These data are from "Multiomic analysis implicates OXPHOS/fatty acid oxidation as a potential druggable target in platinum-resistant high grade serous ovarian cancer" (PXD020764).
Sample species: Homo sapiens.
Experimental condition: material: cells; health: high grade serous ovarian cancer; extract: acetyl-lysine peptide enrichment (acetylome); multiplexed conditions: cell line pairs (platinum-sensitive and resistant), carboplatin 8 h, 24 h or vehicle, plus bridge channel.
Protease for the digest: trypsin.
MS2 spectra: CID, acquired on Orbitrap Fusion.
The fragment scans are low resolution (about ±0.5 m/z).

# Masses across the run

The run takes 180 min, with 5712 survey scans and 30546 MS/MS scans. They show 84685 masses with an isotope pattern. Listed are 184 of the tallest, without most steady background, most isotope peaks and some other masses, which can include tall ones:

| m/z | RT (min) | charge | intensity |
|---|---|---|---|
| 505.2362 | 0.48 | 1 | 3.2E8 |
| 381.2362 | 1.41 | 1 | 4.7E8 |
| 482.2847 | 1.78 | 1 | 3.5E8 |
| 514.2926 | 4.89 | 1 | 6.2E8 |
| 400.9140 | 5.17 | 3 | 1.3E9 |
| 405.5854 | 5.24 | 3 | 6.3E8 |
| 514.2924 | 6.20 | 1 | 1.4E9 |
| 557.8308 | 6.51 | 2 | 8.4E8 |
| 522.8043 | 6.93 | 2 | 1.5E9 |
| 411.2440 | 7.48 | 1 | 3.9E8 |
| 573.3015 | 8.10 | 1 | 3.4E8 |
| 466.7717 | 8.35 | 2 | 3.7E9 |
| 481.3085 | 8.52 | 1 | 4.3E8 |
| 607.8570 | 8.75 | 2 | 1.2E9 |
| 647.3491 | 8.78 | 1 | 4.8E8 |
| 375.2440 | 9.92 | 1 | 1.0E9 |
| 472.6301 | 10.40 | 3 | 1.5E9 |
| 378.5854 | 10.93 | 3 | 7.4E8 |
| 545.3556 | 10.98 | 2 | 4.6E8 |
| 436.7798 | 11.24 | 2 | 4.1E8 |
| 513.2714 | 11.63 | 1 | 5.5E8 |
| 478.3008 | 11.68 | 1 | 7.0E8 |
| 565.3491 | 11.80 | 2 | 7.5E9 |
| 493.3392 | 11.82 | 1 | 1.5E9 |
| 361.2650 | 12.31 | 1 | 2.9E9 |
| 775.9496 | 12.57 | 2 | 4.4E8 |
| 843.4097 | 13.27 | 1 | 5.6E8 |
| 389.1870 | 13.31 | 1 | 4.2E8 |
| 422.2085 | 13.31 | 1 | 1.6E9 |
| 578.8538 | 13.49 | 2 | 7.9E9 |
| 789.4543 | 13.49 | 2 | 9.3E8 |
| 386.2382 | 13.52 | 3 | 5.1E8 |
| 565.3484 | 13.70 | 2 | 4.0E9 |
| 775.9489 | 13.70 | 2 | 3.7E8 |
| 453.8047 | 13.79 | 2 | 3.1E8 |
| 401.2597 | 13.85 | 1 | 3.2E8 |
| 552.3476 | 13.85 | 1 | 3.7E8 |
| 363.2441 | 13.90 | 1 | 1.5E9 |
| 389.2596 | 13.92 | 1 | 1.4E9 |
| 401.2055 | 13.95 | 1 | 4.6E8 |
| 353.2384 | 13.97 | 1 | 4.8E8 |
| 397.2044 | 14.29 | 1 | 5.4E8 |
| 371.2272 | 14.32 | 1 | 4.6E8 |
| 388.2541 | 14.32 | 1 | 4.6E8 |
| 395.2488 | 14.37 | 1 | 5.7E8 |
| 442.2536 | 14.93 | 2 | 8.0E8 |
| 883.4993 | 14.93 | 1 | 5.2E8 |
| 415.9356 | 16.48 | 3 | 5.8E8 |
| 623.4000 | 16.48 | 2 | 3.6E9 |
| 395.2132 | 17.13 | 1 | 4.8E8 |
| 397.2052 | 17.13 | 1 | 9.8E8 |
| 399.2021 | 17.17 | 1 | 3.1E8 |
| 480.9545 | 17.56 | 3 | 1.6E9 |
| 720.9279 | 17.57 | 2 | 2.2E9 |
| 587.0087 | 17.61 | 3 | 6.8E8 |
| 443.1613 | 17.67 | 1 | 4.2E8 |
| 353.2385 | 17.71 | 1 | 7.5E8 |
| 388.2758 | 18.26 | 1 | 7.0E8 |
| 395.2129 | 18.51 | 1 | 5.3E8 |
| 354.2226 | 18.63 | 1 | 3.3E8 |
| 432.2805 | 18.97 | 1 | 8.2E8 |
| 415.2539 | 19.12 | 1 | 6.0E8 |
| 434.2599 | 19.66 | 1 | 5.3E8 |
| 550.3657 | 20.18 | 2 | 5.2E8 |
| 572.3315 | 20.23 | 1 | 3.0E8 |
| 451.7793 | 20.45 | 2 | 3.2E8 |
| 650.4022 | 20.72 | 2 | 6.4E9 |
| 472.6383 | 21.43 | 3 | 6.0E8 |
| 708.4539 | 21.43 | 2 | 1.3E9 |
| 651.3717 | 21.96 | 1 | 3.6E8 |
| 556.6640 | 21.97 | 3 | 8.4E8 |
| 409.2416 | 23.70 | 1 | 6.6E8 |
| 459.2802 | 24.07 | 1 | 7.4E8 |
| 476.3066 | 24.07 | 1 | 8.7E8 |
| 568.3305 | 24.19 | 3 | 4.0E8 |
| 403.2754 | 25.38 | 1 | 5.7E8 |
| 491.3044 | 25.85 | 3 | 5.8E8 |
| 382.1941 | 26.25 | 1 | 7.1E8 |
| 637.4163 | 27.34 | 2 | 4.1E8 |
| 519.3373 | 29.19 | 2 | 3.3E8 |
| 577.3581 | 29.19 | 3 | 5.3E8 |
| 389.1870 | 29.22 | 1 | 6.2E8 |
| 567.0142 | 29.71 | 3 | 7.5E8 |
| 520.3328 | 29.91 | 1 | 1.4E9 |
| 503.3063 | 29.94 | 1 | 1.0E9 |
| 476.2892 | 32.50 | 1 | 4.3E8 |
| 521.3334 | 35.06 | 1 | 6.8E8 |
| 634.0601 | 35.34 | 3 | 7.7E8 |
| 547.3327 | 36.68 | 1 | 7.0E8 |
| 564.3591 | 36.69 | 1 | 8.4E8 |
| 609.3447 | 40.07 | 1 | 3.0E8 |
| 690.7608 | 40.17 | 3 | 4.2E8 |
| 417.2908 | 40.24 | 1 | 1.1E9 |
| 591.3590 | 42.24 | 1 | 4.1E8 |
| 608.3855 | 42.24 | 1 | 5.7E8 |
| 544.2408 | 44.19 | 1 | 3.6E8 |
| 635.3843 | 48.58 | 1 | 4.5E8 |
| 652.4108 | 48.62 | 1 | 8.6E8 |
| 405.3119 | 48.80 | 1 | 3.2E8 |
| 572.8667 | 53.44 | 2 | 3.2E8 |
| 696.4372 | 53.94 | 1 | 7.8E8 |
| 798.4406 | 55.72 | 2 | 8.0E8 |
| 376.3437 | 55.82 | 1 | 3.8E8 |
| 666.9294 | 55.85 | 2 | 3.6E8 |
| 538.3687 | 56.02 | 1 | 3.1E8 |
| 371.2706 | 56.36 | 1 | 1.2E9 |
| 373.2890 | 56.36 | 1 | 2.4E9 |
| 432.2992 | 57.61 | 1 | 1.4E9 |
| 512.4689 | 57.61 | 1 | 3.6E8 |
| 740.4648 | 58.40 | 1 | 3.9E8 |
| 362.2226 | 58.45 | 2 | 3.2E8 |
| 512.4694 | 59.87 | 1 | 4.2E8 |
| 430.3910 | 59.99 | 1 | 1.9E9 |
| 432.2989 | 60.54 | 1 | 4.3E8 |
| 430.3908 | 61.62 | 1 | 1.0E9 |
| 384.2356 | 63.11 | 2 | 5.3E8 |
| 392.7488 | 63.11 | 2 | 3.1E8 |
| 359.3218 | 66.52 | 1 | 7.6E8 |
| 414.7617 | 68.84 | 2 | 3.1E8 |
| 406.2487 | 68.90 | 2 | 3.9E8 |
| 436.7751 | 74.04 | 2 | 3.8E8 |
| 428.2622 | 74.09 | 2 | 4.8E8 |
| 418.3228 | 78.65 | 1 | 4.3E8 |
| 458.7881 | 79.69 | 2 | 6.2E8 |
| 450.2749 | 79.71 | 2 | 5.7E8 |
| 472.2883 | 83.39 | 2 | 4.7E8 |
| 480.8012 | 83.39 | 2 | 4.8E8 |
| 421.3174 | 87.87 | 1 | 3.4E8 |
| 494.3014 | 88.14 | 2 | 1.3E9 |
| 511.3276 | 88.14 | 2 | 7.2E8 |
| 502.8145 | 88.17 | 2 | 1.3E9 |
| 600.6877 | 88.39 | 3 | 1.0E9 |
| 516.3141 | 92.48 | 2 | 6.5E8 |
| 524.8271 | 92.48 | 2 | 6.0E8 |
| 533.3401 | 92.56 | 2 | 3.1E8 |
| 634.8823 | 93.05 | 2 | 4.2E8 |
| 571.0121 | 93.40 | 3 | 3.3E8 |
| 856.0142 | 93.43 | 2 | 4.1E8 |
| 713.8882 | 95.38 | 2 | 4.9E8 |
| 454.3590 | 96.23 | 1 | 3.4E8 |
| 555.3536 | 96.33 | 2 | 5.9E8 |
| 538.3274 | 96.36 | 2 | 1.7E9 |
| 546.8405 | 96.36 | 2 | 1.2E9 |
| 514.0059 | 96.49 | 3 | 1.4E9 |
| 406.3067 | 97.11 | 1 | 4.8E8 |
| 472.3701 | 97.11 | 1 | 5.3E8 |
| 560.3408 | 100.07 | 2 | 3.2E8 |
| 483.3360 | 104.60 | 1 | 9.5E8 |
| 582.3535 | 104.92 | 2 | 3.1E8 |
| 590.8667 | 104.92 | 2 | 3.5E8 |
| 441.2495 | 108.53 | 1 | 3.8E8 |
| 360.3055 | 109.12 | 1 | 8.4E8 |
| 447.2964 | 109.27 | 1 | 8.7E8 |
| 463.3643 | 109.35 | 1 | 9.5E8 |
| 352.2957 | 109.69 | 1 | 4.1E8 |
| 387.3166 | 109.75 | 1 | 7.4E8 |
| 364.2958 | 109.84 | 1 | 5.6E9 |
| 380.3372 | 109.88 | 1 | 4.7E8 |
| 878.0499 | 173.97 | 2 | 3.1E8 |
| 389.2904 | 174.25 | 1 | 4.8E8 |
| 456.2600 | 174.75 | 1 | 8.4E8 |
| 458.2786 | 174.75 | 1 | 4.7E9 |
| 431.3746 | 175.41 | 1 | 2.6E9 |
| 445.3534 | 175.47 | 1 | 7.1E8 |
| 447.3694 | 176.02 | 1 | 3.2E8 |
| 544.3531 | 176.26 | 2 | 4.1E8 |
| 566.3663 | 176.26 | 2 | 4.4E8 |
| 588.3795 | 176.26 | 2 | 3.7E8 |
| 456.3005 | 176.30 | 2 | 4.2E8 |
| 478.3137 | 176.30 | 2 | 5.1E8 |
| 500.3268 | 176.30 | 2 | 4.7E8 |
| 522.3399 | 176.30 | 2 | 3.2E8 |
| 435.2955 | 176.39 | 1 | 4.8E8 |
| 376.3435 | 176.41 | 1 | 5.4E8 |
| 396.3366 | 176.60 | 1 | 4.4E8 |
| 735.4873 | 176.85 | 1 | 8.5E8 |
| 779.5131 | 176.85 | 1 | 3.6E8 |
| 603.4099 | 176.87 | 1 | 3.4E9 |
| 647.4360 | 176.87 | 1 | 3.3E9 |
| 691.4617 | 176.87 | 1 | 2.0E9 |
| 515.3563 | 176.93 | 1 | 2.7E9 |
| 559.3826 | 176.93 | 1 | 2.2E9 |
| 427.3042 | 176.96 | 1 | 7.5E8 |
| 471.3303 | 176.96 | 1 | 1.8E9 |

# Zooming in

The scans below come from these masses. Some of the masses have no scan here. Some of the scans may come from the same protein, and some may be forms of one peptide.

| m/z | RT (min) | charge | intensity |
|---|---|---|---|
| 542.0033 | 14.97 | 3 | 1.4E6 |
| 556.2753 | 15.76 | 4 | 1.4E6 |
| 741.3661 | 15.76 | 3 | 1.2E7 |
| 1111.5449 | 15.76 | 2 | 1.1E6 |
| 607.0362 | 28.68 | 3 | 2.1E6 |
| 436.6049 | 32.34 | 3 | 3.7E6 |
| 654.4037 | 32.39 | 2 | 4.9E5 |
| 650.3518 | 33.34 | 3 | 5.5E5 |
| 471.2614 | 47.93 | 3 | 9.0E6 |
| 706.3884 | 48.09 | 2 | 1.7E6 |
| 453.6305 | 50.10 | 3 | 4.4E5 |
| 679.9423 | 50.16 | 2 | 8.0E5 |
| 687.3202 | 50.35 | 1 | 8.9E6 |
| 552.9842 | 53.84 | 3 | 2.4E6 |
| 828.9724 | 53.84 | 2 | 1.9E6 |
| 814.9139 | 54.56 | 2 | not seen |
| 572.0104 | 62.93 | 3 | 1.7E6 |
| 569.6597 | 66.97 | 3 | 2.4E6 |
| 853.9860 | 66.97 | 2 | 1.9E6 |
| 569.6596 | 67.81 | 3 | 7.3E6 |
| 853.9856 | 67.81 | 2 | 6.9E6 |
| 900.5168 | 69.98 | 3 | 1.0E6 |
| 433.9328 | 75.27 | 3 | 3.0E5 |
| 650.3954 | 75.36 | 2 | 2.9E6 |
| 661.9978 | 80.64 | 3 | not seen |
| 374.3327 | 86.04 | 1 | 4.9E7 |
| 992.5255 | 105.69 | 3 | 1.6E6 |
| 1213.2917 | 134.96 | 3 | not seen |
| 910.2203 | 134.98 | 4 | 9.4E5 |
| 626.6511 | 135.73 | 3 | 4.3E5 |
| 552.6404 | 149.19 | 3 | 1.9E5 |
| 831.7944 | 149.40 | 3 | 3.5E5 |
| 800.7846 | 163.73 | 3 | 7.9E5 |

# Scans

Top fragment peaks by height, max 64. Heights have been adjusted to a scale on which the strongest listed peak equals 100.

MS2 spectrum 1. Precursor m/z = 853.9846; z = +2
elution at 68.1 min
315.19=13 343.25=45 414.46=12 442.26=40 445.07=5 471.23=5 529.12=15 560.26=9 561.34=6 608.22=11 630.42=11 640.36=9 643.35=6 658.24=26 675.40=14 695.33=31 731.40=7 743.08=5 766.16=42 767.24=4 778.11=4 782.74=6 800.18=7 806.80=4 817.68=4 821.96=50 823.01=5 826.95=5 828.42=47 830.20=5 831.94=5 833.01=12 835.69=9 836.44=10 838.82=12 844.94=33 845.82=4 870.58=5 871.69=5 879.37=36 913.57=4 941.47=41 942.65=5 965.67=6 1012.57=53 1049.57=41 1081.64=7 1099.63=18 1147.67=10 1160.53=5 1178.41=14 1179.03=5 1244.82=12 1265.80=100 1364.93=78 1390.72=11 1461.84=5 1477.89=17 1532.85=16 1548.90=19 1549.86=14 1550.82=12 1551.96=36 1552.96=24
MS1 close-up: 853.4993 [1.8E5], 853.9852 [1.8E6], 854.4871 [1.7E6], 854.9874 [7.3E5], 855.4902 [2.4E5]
Likeliest peptide: (tmt)-LVSEK(ac)LASYQAAR
Probability: 0.99
Protein: Myc proto-oncogene protein (MYC, P01106)
Assigned peaks:
| m/z | ion |
|---|---|
| 315.19 | a1 |
| 343.25 | b1 |
| 414.46 | a2 |
| 442.26 | b2 |
| 445.07 | y4 |
| 471.23 | b6++ |
| 529.12 | b3 |
| 608.22 | y5 |
| 630.42 | a4 |
| 640.36 | b4-H2O |
| 658.24 | b4 |
| 695.33 | y6 |
| 731.40 | b11++ |
| 766.16 | y7 |
| 767.24 | y7 isotope |
| 828.42 | b5 |
| 844.94 | p-H2O++ |
| 879.37 | y8 |
| 913.57 | a6 |
| 941.47 | b6 |
| 942.65 | b6 isotope |
| 1012.57 | b7 |
| 1049.57 | y9 |
| 1081.64 | b8-H2O |
| 1099.63 | b8 |
| 1160.53 | y10-H2O |
| 1178.41 | y10 |
| 1244.82 | b9-H2O |
| 1265.80 | y11 |
| 1364.93 | y12 |
| 1390.72 | b10 |
| 1461.84 | b11 |
| 1532.85 | b12 |

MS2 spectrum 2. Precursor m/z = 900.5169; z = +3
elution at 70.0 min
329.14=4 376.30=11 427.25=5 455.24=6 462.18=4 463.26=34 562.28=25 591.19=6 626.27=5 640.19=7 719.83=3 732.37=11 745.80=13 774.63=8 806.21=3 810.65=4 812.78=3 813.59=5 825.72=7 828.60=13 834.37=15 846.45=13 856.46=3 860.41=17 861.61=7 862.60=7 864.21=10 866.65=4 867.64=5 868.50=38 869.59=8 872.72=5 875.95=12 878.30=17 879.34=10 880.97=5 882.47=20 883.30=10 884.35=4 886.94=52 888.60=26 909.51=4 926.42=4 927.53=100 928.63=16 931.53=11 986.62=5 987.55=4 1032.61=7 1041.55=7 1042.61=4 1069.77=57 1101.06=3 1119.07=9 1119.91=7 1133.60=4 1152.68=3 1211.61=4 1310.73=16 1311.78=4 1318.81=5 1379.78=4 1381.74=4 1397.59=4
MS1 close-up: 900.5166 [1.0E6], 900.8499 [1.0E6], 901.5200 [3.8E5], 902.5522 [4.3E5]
Likeliest peptide: (tmt)-VPSLTTVPQTQGQTTAQK(ac)VSK(tmt)
Probability: 0.99
Protein: Kinesin-like protein KIFC1 (KIFC1, Q9BW19)
Assigned peaks:
| m/z | ion |
|---|---|
| 329.14 | b1 |
| 376.30 | y1 |
| 463.26 | y2 |
| 562.28 | y3 |
| 626.27 | b4 |
| 719.83 | b12++ |
| 732.37 | y4 |
| 774.63 | y12++ |
| 828.60 | b6 |
| 834.37 | b14++ |
| 860.41 | y5 |
| 861.61 | y5 isotope |
| 875.95 | b15-H2O++ |
| 886.94 | y14++ |
| 909.51 | b7-H2O |
| 927.53 | b7 |
| 928.63 | b7 isotope |
| 931.53 | y6 |
| 1032.61 | y7 |
| 1069.77 | b18++ |
| 1119.07 | b19++ |
| 1133.60 | y8 |
| 1152.68 | b9 |
| 1318.81 | y10 |
| 1381.74 | b11 |

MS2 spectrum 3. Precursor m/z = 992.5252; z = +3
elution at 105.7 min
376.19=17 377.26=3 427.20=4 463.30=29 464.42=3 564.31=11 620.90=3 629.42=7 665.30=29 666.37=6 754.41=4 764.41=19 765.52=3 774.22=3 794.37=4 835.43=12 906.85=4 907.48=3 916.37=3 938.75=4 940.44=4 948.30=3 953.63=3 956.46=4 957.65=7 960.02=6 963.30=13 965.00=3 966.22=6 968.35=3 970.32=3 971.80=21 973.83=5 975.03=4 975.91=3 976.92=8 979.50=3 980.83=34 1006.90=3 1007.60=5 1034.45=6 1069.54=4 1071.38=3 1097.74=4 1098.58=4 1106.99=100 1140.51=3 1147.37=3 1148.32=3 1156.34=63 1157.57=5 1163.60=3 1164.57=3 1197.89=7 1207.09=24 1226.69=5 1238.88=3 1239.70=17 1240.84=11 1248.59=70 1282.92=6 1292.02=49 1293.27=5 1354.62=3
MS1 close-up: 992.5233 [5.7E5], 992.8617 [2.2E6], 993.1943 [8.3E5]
Likeliest peptide: (tmt)-VAPSK(ac)WEAVDESELEAQAVTTSK(tmt)
Probability: 0.99
Protein: U2 snRNP-associated SURP motif-containing protein (U2SURP, O15042)
Assigned peaks:
| m/z | ion |
|---|---|
| 376.19 | y1 |
| 377.26 | y1 isotope |
| 463.30 | y2 |
| 464.42 | y2 isotope |
| 564.31 | y3 |
| 665.30 | y4 |
| 666.37 | y4 isotope |
| 754.41 | b5 |
| 764.41 | y5 |
| 765.52 | y5 isotope |
| 835.43 | y6 |
| 906.85 | b14++ |
| 940.44 | b6 |
| 971.80 | b15++ |
| 1006.90 | b16++ |
| 1034.45 | y8 |
| 1069.54 | b7 |
| 1106.99 | b18++ |
| 1140.51 | b8 |
| 1156.34 | b19++ |
| 1163.60 | y9 |
| 1207.09 | b20++ |
| 1239.70 | b9 |
| 1240.84 | b9 isotope |
| 1248.59 | b21-H2O++ or b21-NH3++ |
| 1292.02 | b22-H2O++ or b22-NH3++ |
| 1354.62 | b10 |

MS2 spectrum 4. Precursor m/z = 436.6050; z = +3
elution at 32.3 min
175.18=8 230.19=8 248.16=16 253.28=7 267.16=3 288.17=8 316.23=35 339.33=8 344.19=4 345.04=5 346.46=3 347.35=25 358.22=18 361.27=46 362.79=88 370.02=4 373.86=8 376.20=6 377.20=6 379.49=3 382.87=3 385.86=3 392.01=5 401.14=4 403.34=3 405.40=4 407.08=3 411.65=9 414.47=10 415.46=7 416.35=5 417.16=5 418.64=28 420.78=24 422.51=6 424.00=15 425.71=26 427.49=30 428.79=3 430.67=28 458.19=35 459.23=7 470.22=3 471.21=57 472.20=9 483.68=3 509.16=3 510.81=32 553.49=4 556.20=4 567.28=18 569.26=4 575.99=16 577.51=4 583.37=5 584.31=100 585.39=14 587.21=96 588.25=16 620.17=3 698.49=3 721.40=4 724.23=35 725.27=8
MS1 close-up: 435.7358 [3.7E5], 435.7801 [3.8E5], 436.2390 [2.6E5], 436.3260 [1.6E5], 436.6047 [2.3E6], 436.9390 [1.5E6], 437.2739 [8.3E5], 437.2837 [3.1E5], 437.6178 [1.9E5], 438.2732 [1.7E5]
Likeliest peptide: (tmt)-QLLHEK(ac)IR
Probability: 0.98
Protein: ATP-binding cassette sub-family E member 1 (ABCE1, P61221)
Assigned peaks:
| m/z | ion |
|---|---|
| 288.17 | y2 |
| 358.22 | b1 |
| 361.27 | b4++ |
| 362.79 | y5++ |
| 425.71 | b5++ |
| 430.67 | p-H2O+++ |
| 458.19 | y3 |
| 459.23 | y3 isotope |
| 471.21 | b2 |
| 472.20 | b2 isotope |
| 510.81 | b6++ |
| 567.28 | b7++ or b3-NH3 |
| 584.31 | b3 |
| 585.39 | b3 isotope |
| 587.21 | y4 |
| 588.25 | y4 isotope |
| 721.40 | b4 |
| 724.23 | y5 |
| 725.27 | y5 isotope |

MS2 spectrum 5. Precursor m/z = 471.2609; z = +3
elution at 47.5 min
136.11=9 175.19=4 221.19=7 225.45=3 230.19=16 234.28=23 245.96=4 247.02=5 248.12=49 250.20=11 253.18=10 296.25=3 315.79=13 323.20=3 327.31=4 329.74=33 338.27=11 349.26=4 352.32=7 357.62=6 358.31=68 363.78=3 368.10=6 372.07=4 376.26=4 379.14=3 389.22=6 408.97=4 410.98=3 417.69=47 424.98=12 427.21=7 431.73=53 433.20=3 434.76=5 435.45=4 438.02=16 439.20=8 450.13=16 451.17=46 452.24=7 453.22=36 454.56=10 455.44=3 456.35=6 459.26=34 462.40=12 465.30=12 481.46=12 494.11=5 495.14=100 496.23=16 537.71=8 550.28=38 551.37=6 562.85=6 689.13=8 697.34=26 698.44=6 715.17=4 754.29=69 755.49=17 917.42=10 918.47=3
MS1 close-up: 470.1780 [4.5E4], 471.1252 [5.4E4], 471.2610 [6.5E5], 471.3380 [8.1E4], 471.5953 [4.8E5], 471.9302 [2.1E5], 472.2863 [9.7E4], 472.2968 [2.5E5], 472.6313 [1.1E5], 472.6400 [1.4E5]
Likeliest peptide: (tmt)-QHYGFVLYR
Probability: 0.99
Protein: Beta-galactosidase (GLB1, P16278)
Assigned peaks:
| m/z | ion |
|---|---|
| 136.11 | imm(Y) |
| 175.19 | y1 |
| 248.12 | b2++ |
| 329.74 | b3++ |
| 338.27 | y2 |
| 358.31 | b4++ or b1 |
| 431.73 | b5++ |
| 433.20 | y3-H2O |
| 451.17 | y3 |
| 452.24 | y3 isotope |
| 459.26 | y7++ |
| 465.30 | p-H2O+++ |
| 481.46 | b6++ |
| 495.14 | b2 |
| 496.23 | b2 isotope |
| 537.71 | b7++ |
| 550.28 | y4 |
| 551.37 | y4 isotope |
| 697.34 | y5 |
| 698.44 | y5 isotope |
| 715.17 | b4 |
| 754.29 | y6 |
| 755.49 | y6 isotope |
| 917.42 | y7 |
| 918.47 | y7 isotope |

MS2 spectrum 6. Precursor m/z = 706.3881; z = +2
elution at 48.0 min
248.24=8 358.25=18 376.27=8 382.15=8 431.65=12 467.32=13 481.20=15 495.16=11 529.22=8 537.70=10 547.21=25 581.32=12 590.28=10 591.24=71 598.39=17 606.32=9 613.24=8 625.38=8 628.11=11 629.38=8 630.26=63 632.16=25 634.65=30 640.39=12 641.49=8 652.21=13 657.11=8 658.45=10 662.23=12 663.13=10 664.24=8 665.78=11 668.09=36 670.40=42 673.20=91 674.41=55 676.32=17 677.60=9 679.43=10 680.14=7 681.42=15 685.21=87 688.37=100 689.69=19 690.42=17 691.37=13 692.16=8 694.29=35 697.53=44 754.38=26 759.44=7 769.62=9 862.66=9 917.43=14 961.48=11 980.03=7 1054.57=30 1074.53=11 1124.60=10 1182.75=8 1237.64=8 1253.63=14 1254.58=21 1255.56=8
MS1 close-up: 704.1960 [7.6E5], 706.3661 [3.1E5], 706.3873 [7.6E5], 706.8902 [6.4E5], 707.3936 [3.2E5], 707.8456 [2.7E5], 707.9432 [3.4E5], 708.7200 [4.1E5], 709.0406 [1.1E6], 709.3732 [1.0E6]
Same neutral mass as scan 5, at another charge and at about the same time. The peaks in common include scan 5's b2, y6 and y7.
Likeliest peptide: (tmt)-QHYGFVLYR
Probability: 0.99
Protein: Beta-galactosidase (GLB1, P16278)
Assigned peaks:
| m/z | ion |
|---|---|
| 358.25 | b1 |
| 467.32 | a2 |
| 495.16 | b2 |
| 630.26 | a3 |
| 640.39 | b3-H2O |
| 658.45 | b3 |
| 754.38 | y6 |
| 917.43 | y7 |
| 961.48 | b6 |
| 1054.57 | y8 |
| 1074.53 | b7 |
| 1237.64 | b8 |

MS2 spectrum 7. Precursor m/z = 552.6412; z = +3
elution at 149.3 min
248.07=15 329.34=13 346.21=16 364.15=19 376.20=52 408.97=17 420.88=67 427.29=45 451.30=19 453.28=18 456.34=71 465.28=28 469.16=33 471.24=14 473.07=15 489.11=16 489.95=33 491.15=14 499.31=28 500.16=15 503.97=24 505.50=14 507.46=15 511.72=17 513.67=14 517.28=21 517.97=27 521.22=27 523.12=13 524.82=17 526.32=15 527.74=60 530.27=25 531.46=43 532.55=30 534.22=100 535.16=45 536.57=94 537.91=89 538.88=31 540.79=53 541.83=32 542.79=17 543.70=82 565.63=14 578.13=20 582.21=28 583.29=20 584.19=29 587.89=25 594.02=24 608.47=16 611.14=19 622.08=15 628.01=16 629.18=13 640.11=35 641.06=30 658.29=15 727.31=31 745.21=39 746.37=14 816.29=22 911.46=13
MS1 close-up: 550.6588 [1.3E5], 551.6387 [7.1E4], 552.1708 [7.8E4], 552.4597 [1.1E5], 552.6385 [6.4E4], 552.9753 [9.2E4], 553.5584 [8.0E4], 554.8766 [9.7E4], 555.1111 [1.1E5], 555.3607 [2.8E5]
Likeliest peptide: (tmt)-SPTLVIAYLM(ox)M(ox)R
Probability: 0.90
Protein: Dual specificity protein phosphatase 3 (DUSP3, P51452)
Assigned peaks:
| m/z | ion |
|---|---|
| 408.97 | y6++ |
| 420.88 | b6++ |
| 456.34 | b7++ |
| 465.28 | y7++ |
| 469.16 | y3 |
| 537.91 | b8++ |
| 582.21 | y4 |
| 622.08 | y10++ |
| 727.31 | b5 or y5-H2O |
| 745.21 | y5 |
| 746.37 | y5 isotope |
| 816.29 | y6 |
| 911.46 | b7 |

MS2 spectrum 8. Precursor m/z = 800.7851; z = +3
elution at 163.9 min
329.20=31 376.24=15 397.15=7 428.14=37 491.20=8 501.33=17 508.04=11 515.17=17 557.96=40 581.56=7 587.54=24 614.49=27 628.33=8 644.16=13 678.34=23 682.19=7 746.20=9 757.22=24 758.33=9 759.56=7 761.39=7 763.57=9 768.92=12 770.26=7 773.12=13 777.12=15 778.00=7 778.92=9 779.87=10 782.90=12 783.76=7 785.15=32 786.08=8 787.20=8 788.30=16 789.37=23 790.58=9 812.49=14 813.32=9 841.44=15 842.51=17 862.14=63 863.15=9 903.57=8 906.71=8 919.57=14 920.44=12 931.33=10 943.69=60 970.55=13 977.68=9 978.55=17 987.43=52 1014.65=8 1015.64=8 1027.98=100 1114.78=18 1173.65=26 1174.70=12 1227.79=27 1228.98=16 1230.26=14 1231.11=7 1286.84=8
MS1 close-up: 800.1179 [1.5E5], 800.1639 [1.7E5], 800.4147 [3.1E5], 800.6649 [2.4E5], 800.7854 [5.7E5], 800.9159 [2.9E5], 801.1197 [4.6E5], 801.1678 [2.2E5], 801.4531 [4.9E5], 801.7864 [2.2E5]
Likeliest peptide: (tmt)-DLEK(ac)PFLLPVEAVYSVPGR
Probability: 0.99
Protein: Elongation factor Tu, mitochondrial (TUFM, P49411)
Assigned peaks:
| m/z | ion |
|---|---|
| 329.20 | y3 |
| 428.14 | y4 |
| 501.33 | b6++ |
| 515.17 | y5 |
| 557.96 | b7++ |
| 587.54 | y11++ |
| 614.49 | b8++ |
| 644.16 | y12++ |
| 678.34 | y6 |
| 777.12 | b11++ |
| 812.49 | b12++ |
| 862.14 | b13++ |
| 943.69 | b14++ |
| 977.68 | y9 |
| 987.43 | b15++ |
| 1114.78 | b7 |
| 1173.65 | y11 |
| 1174.70 | y11 isotope |
| 1227.79 | b8 |
| 1228.98 | b8 isotope |
| 1286.84 | y12 |

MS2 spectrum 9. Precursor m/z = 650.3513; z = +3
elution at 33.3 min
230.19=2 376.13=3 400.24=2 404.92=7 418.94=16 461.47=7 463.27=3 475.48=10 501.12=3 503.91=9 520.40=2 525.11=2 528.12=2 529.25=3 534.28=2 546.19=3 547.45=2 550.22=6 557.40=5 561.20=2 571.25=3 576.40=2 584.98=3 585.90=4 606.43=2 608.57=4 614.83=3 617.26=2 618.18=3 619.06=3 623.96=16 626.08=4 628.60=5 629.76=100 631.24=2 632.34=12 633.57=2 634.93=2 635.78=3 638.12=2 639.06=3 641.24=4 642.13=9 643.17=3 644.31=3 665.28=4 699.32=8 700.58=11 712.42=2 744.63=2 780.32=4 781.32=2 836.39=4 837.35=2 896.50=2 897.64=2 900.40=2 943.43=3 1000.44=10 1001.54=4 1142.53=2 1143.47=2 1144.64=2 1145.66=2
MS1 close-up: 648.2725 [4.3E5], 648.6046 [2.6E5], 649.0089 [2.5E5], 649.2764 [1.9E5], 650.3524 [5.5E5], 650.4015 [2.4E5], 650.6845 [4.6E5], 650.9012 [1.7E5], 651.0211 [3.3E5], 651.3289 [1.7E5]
Likeliest peptide: (tmt)-EAVK(ac)HIGYDDSSK(tmt)
Probability: 0.99
Protein: S-adenosylmethionine synthase isoform type-2 (MAT2A, P31153)
Assigned peaks:
| m/z | ion |
|---|---|
| 376.13 | y1 |
| 418.94 | b5++ |
| 463.27 | y2 |
| 475.48 | b6++ |
| 503.91 | b7++ |
| 529.25 | b3 |
| 550.22 | y3 |
| 557.40 | y8++ |
| 665.28 | y4 |
| 699.32 | b4 |
| 700.58 | b10++ |
| 780.32 | y5 |
| 781.32 | y5 isotope |
| 836.39 | b5 |
| 837.35 | b5 isotope |
| 943.43 | y6 |
| 1000.44 | y7 |
| 1001.54 | y7 isotope |

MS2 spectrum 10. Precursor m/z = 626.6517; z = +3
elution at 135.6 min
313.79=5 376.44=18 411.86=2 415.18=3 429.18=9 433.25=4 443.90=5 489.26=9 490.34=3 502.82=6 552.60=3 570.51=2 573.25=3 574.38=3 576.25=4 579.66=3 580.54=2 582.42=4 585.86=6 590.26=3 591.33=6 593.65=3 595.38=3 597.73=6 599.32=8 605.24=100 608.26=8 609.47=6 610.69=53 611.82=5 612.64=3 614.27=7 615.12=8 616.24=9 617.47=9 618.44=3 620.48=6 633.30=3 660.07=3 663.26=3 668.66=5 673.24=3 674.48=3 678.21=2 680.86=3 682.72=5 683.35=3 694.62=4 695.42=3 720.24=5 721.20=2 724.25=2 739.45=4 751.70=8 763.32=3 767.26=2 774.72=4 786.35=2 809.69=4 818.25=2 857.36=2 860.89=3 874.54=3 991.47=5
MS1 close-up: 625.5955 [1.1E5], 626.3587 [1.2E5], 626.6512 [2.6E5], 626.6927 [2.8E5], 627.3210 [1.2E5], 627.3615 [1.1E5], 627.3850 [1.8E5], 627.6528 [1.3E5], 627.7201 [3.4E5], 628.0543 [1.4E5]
Likeliest peptide: (tmt)-DEVFHFFNVLASHS
Probability: 0.90
Protein: E2F-associated phosphoprotein (EAPP, Q56P03)
Assigned peaks:
| m/z | ion |
|---|---|
| 573.25 | b3 |
| 874.54 | y8 |

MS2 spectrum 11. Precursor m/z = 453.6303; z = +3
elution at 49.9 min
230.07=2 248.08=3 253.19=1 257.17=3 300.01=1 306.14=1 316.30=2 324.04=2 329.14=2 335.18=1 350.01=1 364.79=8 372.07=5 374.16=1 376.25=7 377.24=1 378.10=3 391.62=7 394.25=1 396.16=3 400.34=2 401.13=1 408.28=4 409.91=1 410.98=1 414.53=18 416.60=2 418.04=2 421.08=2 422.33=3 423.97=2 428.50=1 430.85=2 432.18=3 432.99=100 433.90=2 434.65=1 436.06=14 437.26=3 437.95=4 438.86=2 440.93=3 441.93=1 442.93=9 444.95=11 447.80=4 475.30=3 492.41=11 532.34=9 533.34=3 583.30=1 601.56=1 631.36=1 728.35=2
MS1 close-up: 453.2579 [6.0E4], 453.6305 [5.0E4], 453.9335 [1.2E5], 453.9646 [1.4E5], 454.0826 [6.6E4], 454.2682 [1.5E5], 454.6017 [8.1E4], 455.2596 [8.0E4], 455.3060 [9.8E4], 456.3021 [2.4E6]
Likeliest peptide: (tmt)-ASLGK(ac)VGVK(tmt)
Probability: 0.90
Protein: Proliferation marker protein Ki-67 (MKI67, P46013)
Assigned peaks:
| m/z | ion |
|---|---|
| 316.30 | y4++ |
| 364.79 | b5++ |
| 376.25 | y1 |
| 377.24 | y1 isotope |
| 414.53 | b6++ |
| 442.93 | b7++ |
| 475.30 | y2 |
| 492.41 | b8++ |
| 532.34 | y3 |
| 533.34 | y3 isotope |

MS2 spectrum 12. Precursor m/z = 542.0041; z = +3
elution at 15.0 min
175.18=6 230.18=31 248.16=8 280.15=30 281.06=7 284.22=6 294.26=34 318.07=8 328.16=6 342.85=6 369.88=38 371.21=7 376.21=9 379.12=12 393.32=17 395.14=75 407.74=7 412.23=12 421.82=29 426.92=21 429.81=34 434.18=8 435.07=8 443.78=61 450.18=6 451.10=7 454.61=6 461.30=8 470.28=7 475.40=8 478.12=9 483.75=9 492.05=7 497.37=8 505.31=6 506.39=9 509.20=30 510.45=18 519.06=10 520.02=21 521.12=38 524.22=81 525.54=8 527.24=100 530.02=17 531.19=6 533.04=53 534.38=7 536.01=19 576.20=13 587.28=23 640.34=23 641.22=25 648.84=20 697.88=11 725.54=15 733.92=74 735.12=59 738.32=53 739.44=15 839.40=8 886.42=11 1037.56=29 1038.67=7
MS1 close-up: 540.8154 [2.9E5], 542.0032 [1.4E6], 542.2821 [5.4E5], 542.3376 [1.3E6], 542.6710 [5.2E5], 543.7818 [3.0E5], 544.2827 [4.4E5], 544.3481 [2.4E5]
Likeliest peptide: (tmt)-K(tmt)PTTPPAQK(ac)R
Probability: 0.99
Protein: Zinc finger protein 64 (ZFP64, Q9NTW7)
Assigned peaks:
| m/z | ion |
|---|---|
| 175.18 | y1 |
| 294.26 | b1++ |
| 328.16 | y2-NH3 |
| 342.85 | b2++ |
| 369.88 | y6++ |
| 393.32 | b3++ |
| 443.78 | b4++ |
| 519.06 | y9++ |
| 536.01 | p-H2O+++ |
| 576.20 | b7++ |
| 587.28 | b1 |
| 640.34 | b8++ |
| 641.22 | y5 |
| 725.54 | b9++ |
| 738.32 | y6 |
| 739.44 | y6 isotope |
| 839.40 | y7 |
| 886.42 | b4 |
| 1037.56 | y9 |
| 1038.67 | y9 isotope |

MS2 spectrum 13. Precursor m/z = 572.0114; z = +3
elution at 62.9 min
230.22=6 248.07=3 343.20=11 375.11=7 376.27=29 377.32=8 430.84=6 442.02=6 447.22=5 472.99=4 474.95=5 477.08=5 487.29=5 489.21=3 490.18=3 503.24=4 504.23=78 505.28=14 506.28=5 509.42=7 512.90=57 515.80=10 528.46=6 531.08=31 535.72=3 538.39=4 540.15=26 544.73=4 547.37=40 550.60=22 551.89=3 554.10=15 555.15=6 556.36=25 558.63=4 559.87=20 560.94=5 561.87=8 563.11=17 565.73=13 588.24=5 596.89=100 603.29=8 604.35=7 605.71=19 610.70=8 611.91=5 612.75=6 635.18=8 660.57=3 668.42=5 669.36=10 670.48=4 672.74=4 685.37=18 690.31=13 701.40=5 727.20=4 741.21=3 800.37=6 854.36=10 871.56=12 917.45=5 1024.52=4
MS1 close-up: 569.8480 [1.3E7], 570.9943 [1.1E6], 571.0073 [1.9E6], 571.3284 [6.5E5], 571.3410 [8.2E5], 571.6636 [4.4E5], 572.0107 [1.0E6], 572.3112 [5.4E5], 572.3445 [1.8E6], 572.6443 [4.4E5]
Likeliest peptide: (tmt)-DPELGLK(ac)SVQK(tmt)
Probability: 0.99
Protein: Elongation factor Tu, mitochondrial (TUFM, P49411)
Assigned peaks:
| m/z | ion |
|---|---|
| 376.27 | y1 |
| 377.32 | y1 isotope |
| 430.84 | y5++ |
| 504.23 | y2 |
| 505.28 | y2 isotope |
| 512.90 | b7++ |
| 515.80 | y7++ |
| 547.37 | b8-H2O++ |
| 556.36 | b8++ |
| 596.89 | b9-H2O++ |
| 603.29 | y3 |
| 605.71 | b9++ |
| 685.37 | y10++ |
| 690.31 | y4 |
| 741.21 | b5 |
| 854.36 | b6 |
| 1024.52 | b7 |

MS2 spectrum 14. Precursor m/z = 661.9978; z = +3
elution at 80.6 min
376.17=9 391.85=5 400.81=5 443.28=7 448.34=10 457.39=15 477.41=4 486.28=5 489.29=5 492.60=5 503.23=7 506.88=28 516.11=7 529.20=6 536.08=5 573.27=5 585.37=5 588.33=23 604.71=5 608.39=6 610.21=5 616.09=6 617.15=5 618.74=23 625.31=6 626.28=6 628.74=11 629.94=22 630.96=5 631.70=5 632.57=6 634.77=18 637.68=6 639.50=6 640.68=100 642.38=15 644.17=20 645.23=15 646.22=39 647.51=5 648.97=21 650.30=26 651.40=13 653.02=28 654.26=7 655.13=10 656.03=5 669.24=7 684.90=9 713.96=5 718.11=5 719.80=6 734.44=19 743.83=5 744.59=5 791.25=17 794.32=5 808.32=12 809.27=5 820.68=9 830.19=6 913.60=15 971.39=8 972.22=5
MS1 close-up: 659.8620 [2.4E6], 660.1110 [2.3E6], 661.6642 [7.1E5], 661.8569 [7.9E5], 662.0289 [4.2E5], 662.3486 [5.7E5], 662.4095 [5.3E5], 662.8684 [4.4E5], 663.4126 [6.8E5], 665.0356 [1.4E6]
Likeliest peptide: (tmt)-HWC(cam)SIVYYELNNR as its M+1 isotope
Probability: 0.99
Protein: Mothers against decapentaplegic homolog 5 (SMAD5, Q99717) (or a close relative)
Assigned peaks:
| m/z | ion |
|---|---|
| 457.39 | b5++ |
| 486.28 | y7++ |
| 506.88 | b6++ |
| 516.11 | y4 |
| 588.33 | b7++ |
| 734.44 | b9++ |
| 791.25 | b10++ or y6-NH3 |
| 808.32 | y6 |
| 809.27 | y6 isotope |
| 971.39 | y7 |
| 972.22 | y7 isotope |

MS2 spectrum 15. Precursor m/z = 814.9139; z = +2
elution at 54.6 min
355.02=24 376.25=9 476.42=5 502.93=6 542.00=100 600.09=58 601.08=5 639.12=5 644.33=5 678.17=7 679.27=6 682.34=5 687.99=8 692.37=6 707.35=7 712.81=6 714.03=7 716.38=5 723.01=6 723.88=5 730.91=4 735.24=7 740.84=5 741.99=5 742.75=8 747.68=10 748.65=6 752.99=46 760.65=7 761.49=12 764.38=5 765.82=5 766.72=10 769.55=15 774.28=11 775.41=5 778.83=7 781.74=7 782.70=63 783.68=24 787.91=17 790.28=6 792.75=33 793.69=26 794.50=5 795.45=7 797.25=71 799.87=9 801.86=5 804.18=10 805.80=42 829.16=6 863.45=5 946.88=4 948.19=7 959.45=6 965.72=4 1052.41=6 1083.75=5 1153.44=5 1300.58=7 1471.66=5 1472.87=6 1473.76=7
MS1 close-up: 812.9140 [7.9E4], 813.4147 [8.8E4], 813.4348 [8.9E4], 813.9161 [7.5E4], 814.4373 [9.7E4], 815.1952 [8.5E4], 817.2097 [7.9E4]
Likeliest peptide: unknown

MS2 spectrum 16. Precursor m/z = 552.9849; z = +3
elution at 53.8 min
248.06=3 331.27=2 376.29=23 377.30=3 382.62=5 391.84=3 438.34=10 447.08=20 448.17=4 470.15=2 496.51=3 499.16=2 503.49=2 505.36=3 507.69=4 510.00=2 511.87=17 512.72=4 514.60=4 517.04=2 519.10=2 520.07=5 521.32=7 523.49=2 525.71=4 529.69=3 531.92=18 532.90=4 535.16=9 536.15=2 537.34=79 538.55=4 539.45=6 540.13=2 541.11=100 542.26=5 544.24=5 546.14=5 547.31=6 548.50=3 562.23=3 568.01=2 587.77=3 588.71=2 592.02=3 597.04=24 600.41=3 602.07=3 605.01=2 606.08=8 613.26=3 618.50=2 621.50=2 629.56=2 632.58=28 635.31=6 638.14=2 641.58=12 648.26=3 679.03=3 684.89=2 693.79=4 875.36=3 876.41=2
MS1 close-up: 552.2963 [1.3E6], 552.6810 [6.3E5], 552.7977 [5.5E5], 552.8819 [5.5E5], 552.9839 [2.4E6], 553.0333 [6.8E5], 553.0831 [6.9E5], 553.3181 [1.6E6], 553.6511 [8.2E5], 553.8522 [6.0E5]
Likeliest peptide: (tmt)-AFSIGK(ac)M(ox)STAK(tmt)
Probability: 0.99
Protein: U2 snRNP-associated SURP motif-containing protein (U2SURP, O15042)
Assigned peaks:
| m/z | ion |
|---|---|
| 376.29 | y1 |
| 377.30 | y1 isotope |
| 438.34 | b6++ |
| 447.08 | y2 |
| 511.87 | b7++ |
| 535.16 | b3 |
| 536.15 | b3 isotope |
| 606.08 | b9++ |
| 635.31 | y4 |
| 641.58 | b10++ |
| 648.26 | b4 |
| 875.36 | b6 |

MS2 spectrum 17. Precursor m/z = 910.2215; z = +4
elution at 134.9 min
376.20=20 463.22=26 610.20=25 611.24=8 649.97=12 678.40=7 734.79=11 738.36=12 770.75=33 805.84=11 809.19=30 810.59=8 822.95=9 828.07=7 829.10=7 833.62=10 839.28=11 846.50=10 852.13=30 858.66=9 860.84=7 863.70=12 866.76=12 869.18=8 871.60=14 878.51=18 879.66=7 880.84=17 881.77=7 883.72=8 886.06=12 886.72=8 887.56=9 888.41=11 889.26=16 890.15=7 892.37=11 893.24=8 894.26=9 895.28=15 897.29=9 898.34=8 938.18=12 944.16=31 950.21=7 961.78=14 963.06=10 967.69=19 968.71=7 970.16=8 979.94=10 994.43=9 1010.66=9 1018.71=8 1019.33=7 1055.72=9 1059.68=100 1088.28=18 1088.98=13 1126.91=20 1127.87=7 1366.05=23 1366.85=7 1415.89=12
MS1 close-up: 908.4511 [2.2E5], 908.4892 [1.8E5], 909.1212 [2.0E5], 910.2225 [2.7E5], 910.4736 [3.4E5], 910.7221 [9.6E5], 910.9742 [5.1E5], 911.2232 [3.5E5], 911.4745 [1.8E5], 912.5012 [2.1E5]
Likeliest peptide: (tmt)-LLAETHYQLGLAYGYNSQYDEAVAQFSK(tmt)
Probability: 0.99
Protein: Nuclear autoantigenic sperm protein (NASP, P49321)
Assigned peaks:
| m/z | ion |
|---|---|
| 376.20 | y1 |
| 463.22 | y2 |
| 610.20 | y3 |
| 611.24 | y3 isotope |
| 649.97 | b9++ |
| 678.40 | b10++ |
| 734.79 | b11++ |
| 738.36 | y4 |
| 770.75 | b12++ |
| 852.13 | b13++ |
| 871.60 | b14-H2O++ |
| 1366.05 | b22++ |

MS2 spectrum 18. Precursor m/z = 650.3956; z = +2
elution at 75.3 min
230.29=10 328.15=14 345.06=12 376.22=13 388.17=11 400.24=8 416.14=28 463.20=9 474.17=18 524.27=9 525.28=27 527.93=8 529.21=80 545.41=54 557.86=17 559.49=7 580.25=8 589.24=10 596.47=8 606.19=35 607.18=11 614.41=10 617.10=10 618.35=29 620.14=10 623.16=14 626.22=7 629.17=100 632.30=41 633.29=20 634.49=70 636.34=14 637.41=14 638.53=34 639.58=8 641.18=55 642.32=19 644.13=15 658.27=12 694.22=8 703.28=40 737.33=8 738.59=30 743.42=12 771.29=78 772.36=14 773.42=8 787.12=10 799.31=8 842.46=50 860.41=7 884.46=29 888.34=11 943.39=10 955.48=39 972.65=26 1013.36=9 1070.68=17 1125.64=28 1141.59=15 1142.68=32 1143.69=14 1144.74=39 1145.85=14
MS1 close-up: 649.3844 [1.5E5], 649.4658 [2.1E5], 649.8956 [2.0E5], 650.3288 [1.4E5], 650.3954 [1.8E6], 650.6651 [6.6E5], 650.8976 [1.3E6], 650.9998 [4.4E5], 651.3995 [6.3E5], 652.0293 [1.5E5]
Likeliest peptide: (tmt)-GELLEAIK(ac)R
Probability: 0.99
Protein: Superoxide dismutase [Mn], mitochondrial (SOD2, P04179)
Assigned peaks:
| m/z | ion |
|---|---|
| 328.15 | y2-NH3 |
| 345.06 | y2 |
| 388.17 | a2 |
| 416.14 | b2 |
| 529.21 | b3 or y4 |
| 641.18 | p-H2O++ |
| 658.27 | y5 |
| 771.29 | y6 |
| 772.36 | y6 isotope |
| 842.46 | b6 |
| 884.46 | y7 |
| 955.48 | b7 |
| 1013.36 | y8 |
| 1125.64 | b8 |

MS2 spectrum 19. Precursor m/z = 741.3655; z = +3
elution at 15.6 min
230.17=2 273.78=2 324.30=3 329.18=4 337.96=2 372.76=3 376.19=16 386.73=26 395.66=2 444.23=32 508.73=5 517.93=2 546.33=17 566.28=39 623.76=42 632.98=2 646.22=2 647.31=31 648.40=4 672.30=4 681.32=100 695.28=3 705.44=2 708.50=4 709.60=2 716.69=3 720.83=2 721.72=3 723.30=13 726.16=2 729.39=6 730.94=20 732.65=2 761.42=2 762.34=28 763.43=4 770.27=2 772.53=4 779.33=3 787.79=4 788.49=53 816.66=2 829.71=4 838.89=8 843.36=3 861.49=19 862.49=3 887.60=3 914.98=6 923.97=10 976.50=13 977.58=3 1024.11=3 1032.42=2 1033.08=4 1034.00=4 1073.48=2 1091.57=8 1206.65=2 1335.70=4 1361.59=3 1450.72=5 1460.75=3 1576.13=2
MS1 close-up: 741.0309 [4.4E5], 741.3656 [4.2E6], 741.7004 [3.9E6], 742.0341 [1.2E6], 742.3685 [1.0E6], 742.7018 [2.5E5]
Likeliest peptide: (tmt)-RAAEDDEDDDVDTK(ac)K(tmt)
Probability: 0.99
Protein: Prothymosin alpha (PTMA, P06454)
Assigned peaks:
| m/z | ion |
|---|---|
| 273.78 | y2++ |
| 324.30 | y3++ |
| 329.18 | b4++ |
| 376.19 | y1 |
| 386.73 | b5++ |
| 444.23 | b6++ |
| 508.73 | b7++ |
| 546.33 | y2 or y7++ |
| 566.28 | b8++ |
| 623.76 | b9++ |
| 647.31 | y3 |
| 648.40 | y3 isotope |
| 672.30 | b10-H2O++ |
| 681.32 | b10++ |
| 730.94 | b11++ |
| 762.34 | y4 |
| 763.43 | y4 isotope |
| 772.53 | b5 |
| 779.33 | b12-H2O++ |
| 788.49 | b12++ |
| 838.89 | b13++ or y12-H2O++ |
| 861.49 | y5 |
| 862.49 | y5 isotope |
| 887.60 | b6 |
| 914.98 | b14-H2O++ |
| 923.97 | b14++ |
| 976.50 | y6 |
| 977.58 | y6 isotope |
| 1091.57 | y7 |
| 1206.65 | y8 |
| 1335.70 | y9 |
| 1361.59 | b10 |
| 1450.72 | y10 |
| 1460.75 | b11 |

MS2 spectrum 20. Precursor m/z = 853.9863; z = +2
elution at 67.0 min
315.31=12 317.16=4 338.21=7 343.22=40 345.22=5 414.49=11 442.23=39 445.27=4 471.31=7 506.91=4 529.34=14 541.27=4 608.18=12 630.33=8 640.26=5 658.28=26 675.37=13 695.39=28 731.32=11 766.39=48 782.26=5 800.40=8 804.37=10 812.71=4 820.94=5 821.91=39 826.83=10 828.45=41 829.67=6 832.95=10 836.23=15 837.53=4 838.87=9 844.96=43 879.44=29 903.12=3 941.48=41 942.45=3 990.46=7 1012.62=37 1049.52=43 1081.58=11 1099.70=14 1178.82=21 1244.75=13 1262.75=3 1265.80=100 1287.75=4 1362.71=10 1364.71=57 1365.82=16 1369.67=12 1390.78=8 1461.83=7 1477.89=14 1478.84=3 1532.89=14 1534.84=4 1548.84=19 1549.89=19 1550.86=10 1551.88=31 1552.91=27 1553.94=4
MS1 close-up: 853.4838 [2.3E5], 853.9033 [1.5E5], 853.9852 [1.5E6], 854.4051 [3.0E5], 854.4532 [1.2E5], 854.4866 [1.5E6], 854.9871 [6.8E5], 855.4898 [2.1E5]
Same precursor as scan 1. The peaks in common include that scan's y4, y5, y6, y7, y8, y9, y11 and y12.
Likeliest peptide: (tmt)-LVSEK(ac)LASYQAAR
Probability: 0.99
Protein: Myc proto-oncogene protein (MYC, P01106)
Assigned peaks:
| m/z | ion |
|---|---|
| 315.31 | a1 |
| 317.16 | y3 |
| 343.22 | b1 |
| 442.23 | b2 |
| 445.27 | y4 |
| 471.31 | b6++ |
| 506.91 | b7++ |
| 529.34 | b3 |
| 608.18 | y5 |
| 630.33 | a4 |
| 640.26 | b4-H2O |
| 658.28 | b4 |
| 695.39 | y6 |
| 766.39 | y7 |
| 828.45 | b5 |
| 844.96 | p-H2O++ |
| 879.44 | y8 |
| 941.48 | b6 |
| 942.45 | b6 isotope |
| 1012.62 | b7 |
| 1049.52 | y9 |
| 1081.58 | b8-H2O |
| 1099.70 | b8 |
| 1244.75 | b9-H2O |
| 1262.75 | b9 |
| 1265.80 | y11 |
| 1364.71 | y12 |
| 1365.82 | y12 isotope |
| 1390.78 | b10 |
| 1461.83 | b11 |
| 1532.89 | b12 |

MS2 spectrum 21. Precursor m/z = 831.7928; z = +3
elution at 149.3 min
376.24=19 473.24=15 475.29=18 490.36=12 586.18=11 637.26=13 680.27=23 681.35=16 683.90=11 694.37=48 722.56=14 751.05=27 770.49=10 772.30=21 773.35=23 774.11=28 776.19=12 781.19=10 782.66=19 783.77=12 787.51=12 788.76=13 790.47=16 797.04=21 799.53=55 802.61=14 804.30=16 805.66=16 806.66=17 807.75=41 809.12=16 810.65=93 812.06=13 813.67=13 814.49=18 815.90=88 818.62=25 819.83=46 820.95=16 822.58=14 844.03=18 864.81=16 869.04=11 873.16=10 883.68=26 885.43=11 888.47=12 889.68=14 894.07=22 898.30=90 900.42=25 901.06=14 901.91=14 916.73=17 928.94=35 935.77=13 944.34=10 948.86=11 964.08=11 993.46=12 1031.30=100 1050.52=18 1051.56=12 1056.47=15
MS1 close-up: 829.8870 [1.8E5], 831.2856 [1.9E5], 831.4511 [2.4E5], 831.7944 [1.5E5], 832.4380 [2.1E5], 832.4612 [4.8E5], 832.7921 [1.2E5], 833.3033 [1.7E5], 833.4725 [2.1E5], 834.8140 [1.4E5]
Likeliest peptide: (tmt)-LTAASVGVQGSGWGWLGFNK(tmt)
Probability: 0.99
Protein: Superoxide dismutase [Mn], mitochondrial (SOD2, P04179)
Assigned peaks:
| m/z | ion |
|---|---|
| 376.24 | y1 |
| 490.36 | y2 |
| 637.26 | y3 |
| 694.37 | y4 |
| 722.56 | b13++ |
| 751.05 | b14++ |
| 772.30 | b6 |
| 790.47 | y5-NH3 |
| 807.75 | y5 |
| 844.03 | b15++ |
| 928.94 | b17++ |
| 993.46 | y6 |
| 1050.52 | y7 |
| 1051.56 | y7 isotope |
| 1056.47 | b9 |

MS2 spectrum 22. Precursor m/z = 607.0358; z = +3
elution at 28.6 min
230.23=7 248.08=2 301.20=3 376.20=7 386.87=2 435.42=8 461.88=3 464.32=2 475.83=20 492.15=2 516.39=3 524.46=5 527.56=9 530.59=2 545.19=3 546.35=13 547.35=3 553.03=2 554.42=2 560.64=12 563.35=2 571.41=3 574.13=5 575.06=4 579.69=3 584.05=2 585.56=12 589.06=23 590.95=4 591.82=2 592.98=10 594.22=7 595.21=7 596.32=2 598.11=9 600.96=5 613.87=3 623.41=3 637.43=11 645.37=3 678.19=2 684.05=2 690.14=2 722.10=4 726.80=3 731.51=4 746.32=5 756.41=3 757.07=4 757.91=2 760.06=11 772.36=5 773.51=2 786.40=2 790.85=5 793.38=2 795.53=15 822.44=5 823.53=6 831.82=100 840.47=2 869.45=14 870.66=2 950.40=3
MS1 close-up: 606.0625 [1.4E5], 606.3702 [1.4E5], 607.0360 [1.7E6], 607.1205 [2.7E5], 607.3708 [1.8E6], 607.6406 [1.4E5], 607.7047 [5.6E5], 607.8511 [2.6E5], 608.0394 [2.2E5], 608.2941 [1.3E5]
Likeliest peptide: (tmt)-AYEK(tmt)PPEK(ac)K(tmt)
Probability: 0.99
Protein: Interleukin enhancer-binding factor 2 (ILF2, Q12905)
Assigned peaks:
| m/z | ion |
|---|---|
| 301.20 | b1 |
| 376.20 | y1 |
| 435.42 | y5++ |
| 464.32 | b2 |
| 475.83 | b4++ |
| 546.35 | y2 |
| 547.35 | y2 isotope |
| 613.87 | y6++ |
| 637.43 | b7++ |
| 760.06 | y8++ |
| 772.36 | y4 |
| 773.51 | y4 isotope |
| 869.45 | y5 |

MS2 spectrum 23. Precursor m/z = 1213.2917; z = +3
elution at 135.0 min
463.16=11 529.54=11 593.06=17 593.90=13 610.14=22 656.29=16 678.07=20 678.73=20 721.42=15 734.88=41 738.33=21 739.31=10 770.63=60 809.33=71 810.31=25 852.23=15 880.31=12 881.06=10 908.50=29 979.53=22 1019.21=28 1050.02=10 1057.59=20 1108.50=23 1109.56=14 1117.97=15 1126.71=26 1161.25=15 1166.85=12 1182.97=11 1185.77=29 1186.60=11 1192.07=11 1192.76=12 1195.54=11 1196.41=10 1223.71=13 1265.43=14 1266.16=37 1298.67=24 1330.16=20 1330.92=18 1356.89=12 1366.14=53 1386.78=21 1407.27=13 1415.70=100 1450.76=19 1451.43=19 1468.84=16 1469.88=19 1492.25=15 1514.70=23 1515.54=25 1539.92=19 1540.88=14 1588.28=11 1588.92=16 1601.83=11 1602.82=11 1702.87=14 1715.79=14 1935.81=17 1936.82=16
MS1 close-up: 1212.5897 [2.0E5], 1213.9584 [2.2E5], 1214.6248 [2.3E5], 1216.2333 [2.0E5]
Same neutral mass as scan 17, at another charge and at about the same time. Shared peaks include scan 17's b11++, b12++, b13++, b22++, y2, y3 and y4.
Likeliest peptide: (tmt)-LLAETHYQLGLAYGYNSQYDEAVAQFSK(tmt)
Probability: 0.99
Protein: Nuclear autoantigenic sperm protein (NASP, P49321)
Assigned peaks:
| m/z | ion |
|---|---|
| 463.16 | y2 |
| 529.54 | b7++ |
| 610.14 | y3 |
| 656.29 | b4 |
| 721.42 | y4-NH3 |
| 734.88 | b11++ |
| 738.33 | y4 |
| 739.31 | y4 isotope |
| 770.63 | b12++ |
| 809.33 | y5 |
| 810.31 | y5 isotope |
| 852.23 | b13++ |
| 880.31 | b14++ |
| 908.50 | y6 |
| 979.53 | y7 |
| 1019.21 | b16++ |
| 1050.02 | y16++ |
| 1057.59 | b7 |
| 1108.50 | y8 |
| 1109.56 | y8 isotope |
| 1126.71 | b18++ |
| 1185.77 | b8 |
| 1186.60 | b8 isotope |
| 1223.71 | y9 |
| 1265.43 | b20++ |
| 1298.67 | b9 |
| 1330.16 | b21++ |
| 1366.14 | b22++ |
| 1386.78 | y10 |
| 1415.70 | b23++ |
| 1450.76 | b24++ or b11-H2O |
| 1468.84 | b11 |
| 1514.70 | y11 or b25++ |
| 1539.92 | b12 |
| 1540.88 | b12 isotope |
| 1588.28 | b26++ |
| 1601.83 | y12 |
| 1602.82 | y12 isotope |
| 1702.87 | b13 |
| 1715.79 | y13 |
| 1935.81 | y15 |
| 1936.82 | y15 isotope |

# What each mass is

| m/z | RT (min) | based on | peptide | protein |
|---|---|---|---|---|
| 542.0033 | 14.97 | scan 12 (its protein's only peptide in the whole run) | (tmt)-K(tmt)PTTPPAQK(ac)R | ZFP64 (rests on one peptide) |
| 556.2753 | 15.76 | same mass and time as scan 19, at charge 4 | (tmt)-RAAEDDEDDDVDTK(ac)K(tmt) | PTMA |
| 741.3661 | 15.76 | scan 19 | (tmt)-RAAEDDEDDDVDTK(ac)K(tmt) | PTMA |
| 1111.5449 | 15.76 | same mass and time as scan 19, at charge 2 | (tmt)-RAAEDDEDDDVDTK(ac)K(tmt) | PTMA |
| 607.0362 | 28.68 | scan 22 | (tmt)-AYEK(tmt)PPEK(ac)K(tmt) | ILF2 |
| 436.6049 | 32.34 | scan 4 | (tmt)-QLLHEK(ac)IR | ABCE1 |
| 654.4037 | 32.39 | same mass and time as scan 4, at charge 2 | (tmt)-QLLHEK(ac)IR | ABCE1 |
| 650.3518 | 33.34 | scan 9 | (tmt)-EAVK(ac)HIGYDDSSK(tmt) | MAT2A |
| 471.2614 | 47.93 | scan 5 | (tmt)-QHYGFVLYR | GLB1 |
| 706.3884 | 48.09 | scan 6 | (tmt)-QHYGFVLYR | GLB1 |
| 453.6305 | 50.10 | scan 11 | (tmt)-ASLGK(ac)VGVK(tmt) | MKI67 |
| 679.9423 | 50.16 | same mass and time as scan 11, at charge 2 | (tmt)-ASLGK(ac)VGVK(tmt) | MKI67 |
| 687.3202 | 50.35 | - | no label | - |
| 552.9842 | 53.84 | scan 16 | (tmt)-AFSIGK(ac)M(ox)STAK(tmt) | U2SURP |
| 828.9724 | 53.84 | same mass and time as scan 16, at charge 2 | (tmt)-AFSIGK(ac)M(ox)STAK(tmt) | U2SURP |
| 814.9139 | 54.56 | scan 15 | no label | - |
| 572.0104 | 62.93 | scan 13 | (tmt)-DPELGLK(ac)SVQK(tmt) | TUFM |
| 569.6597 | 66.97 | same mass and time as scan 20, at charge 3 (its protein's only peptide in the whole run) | (tmt)-LVSEK(ac)LASYQAAR | MYC (rests on one peptide) |
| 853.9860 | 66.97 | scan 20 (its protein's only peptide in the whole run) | (tmt)-LVSEK(ac)LASYQAAR | MYC (rests on one peptide) |
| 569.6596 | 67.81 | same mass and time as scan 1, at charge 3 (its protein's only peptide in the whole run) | (tmt)-LVSEK(ac)LASYQAAR | MYC (rests on one peptide) |
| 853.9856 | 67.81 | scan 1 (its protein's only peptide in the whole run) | (tmt)-LVSEK(ac)LASYQAAR | MYC (rests on one peptide) |
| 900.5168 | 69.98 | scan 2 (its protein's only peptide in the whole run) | (tmt)-VPSLTTVPQTQGQTTAQK(ac)VSK(tmt) | KIFC1 (rests on one peptide) |
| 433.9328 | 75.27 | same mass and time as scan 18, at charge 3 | (tmt)-GELLEAIK(ac)R | SOD2 |
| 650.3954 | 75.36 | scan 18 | (tmt)-GELLEAIK(ac)R | SOD2 |
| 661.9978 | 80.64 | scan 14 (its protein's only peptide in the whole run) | (tmt)-HWC(cam)SIVYYELNNR as its M+1 isotope | SMAD5 (or a close relative) (rests on one peptide) |
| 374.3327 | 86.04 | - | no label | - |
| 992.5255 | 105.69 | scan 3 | (tmt)-VAPSK(ac)WEAVDESELEAQAVTTSK(tmt) | U2SURP |
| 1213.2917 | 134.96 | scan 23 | (tmt)-LLAETHYQLGLAYGYNSQYDEAVAQFSK(tmt) | NASP |
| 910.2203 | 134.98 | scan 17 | (tmt)-LLAETHYQLGLAYGYNSQYDEAVAQFSK(tmt) | NASP |
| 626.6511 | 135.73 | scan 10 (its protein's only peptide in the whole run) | (tmt)-DEVFHFFNVLASHS | EAPP (rests on one peptide) |
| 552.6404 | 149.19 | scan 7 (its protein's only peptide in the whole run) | (tmt)-SPTLVIAYLM(ox)M(ox)R | DUSP3 (rests on one peptide) |
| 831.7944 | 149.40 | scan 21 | (tmt)-LTAASVGVQGSGWGWLGFNK(tmt) | SOD2 |
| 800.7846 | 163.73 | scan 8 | (tmt)-DLEK(ac)PFLLPVEAVYSVPGR | TUFM |

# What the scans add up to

- Scans 3 and 16: 2 peptides of U2 snRNP-associated SURP motif-containing protein (U2SURP, O15042). These scans cover residues 83-93 and 756-778 of its 1029 residues.
- Scans 8 and 13: 2 peptides of Elongation factor Tu, mitochondrial (TUFM, P49411). These scans cover residues 231-241 and 256-274 of its 455 residues.
- Scans 18 and 21: 2 peptides of Superoxide dismutase [Mn], mitochondrial (SOD2, P04179). These scans cover residues 115-123 and 135-154 of its 222 residues.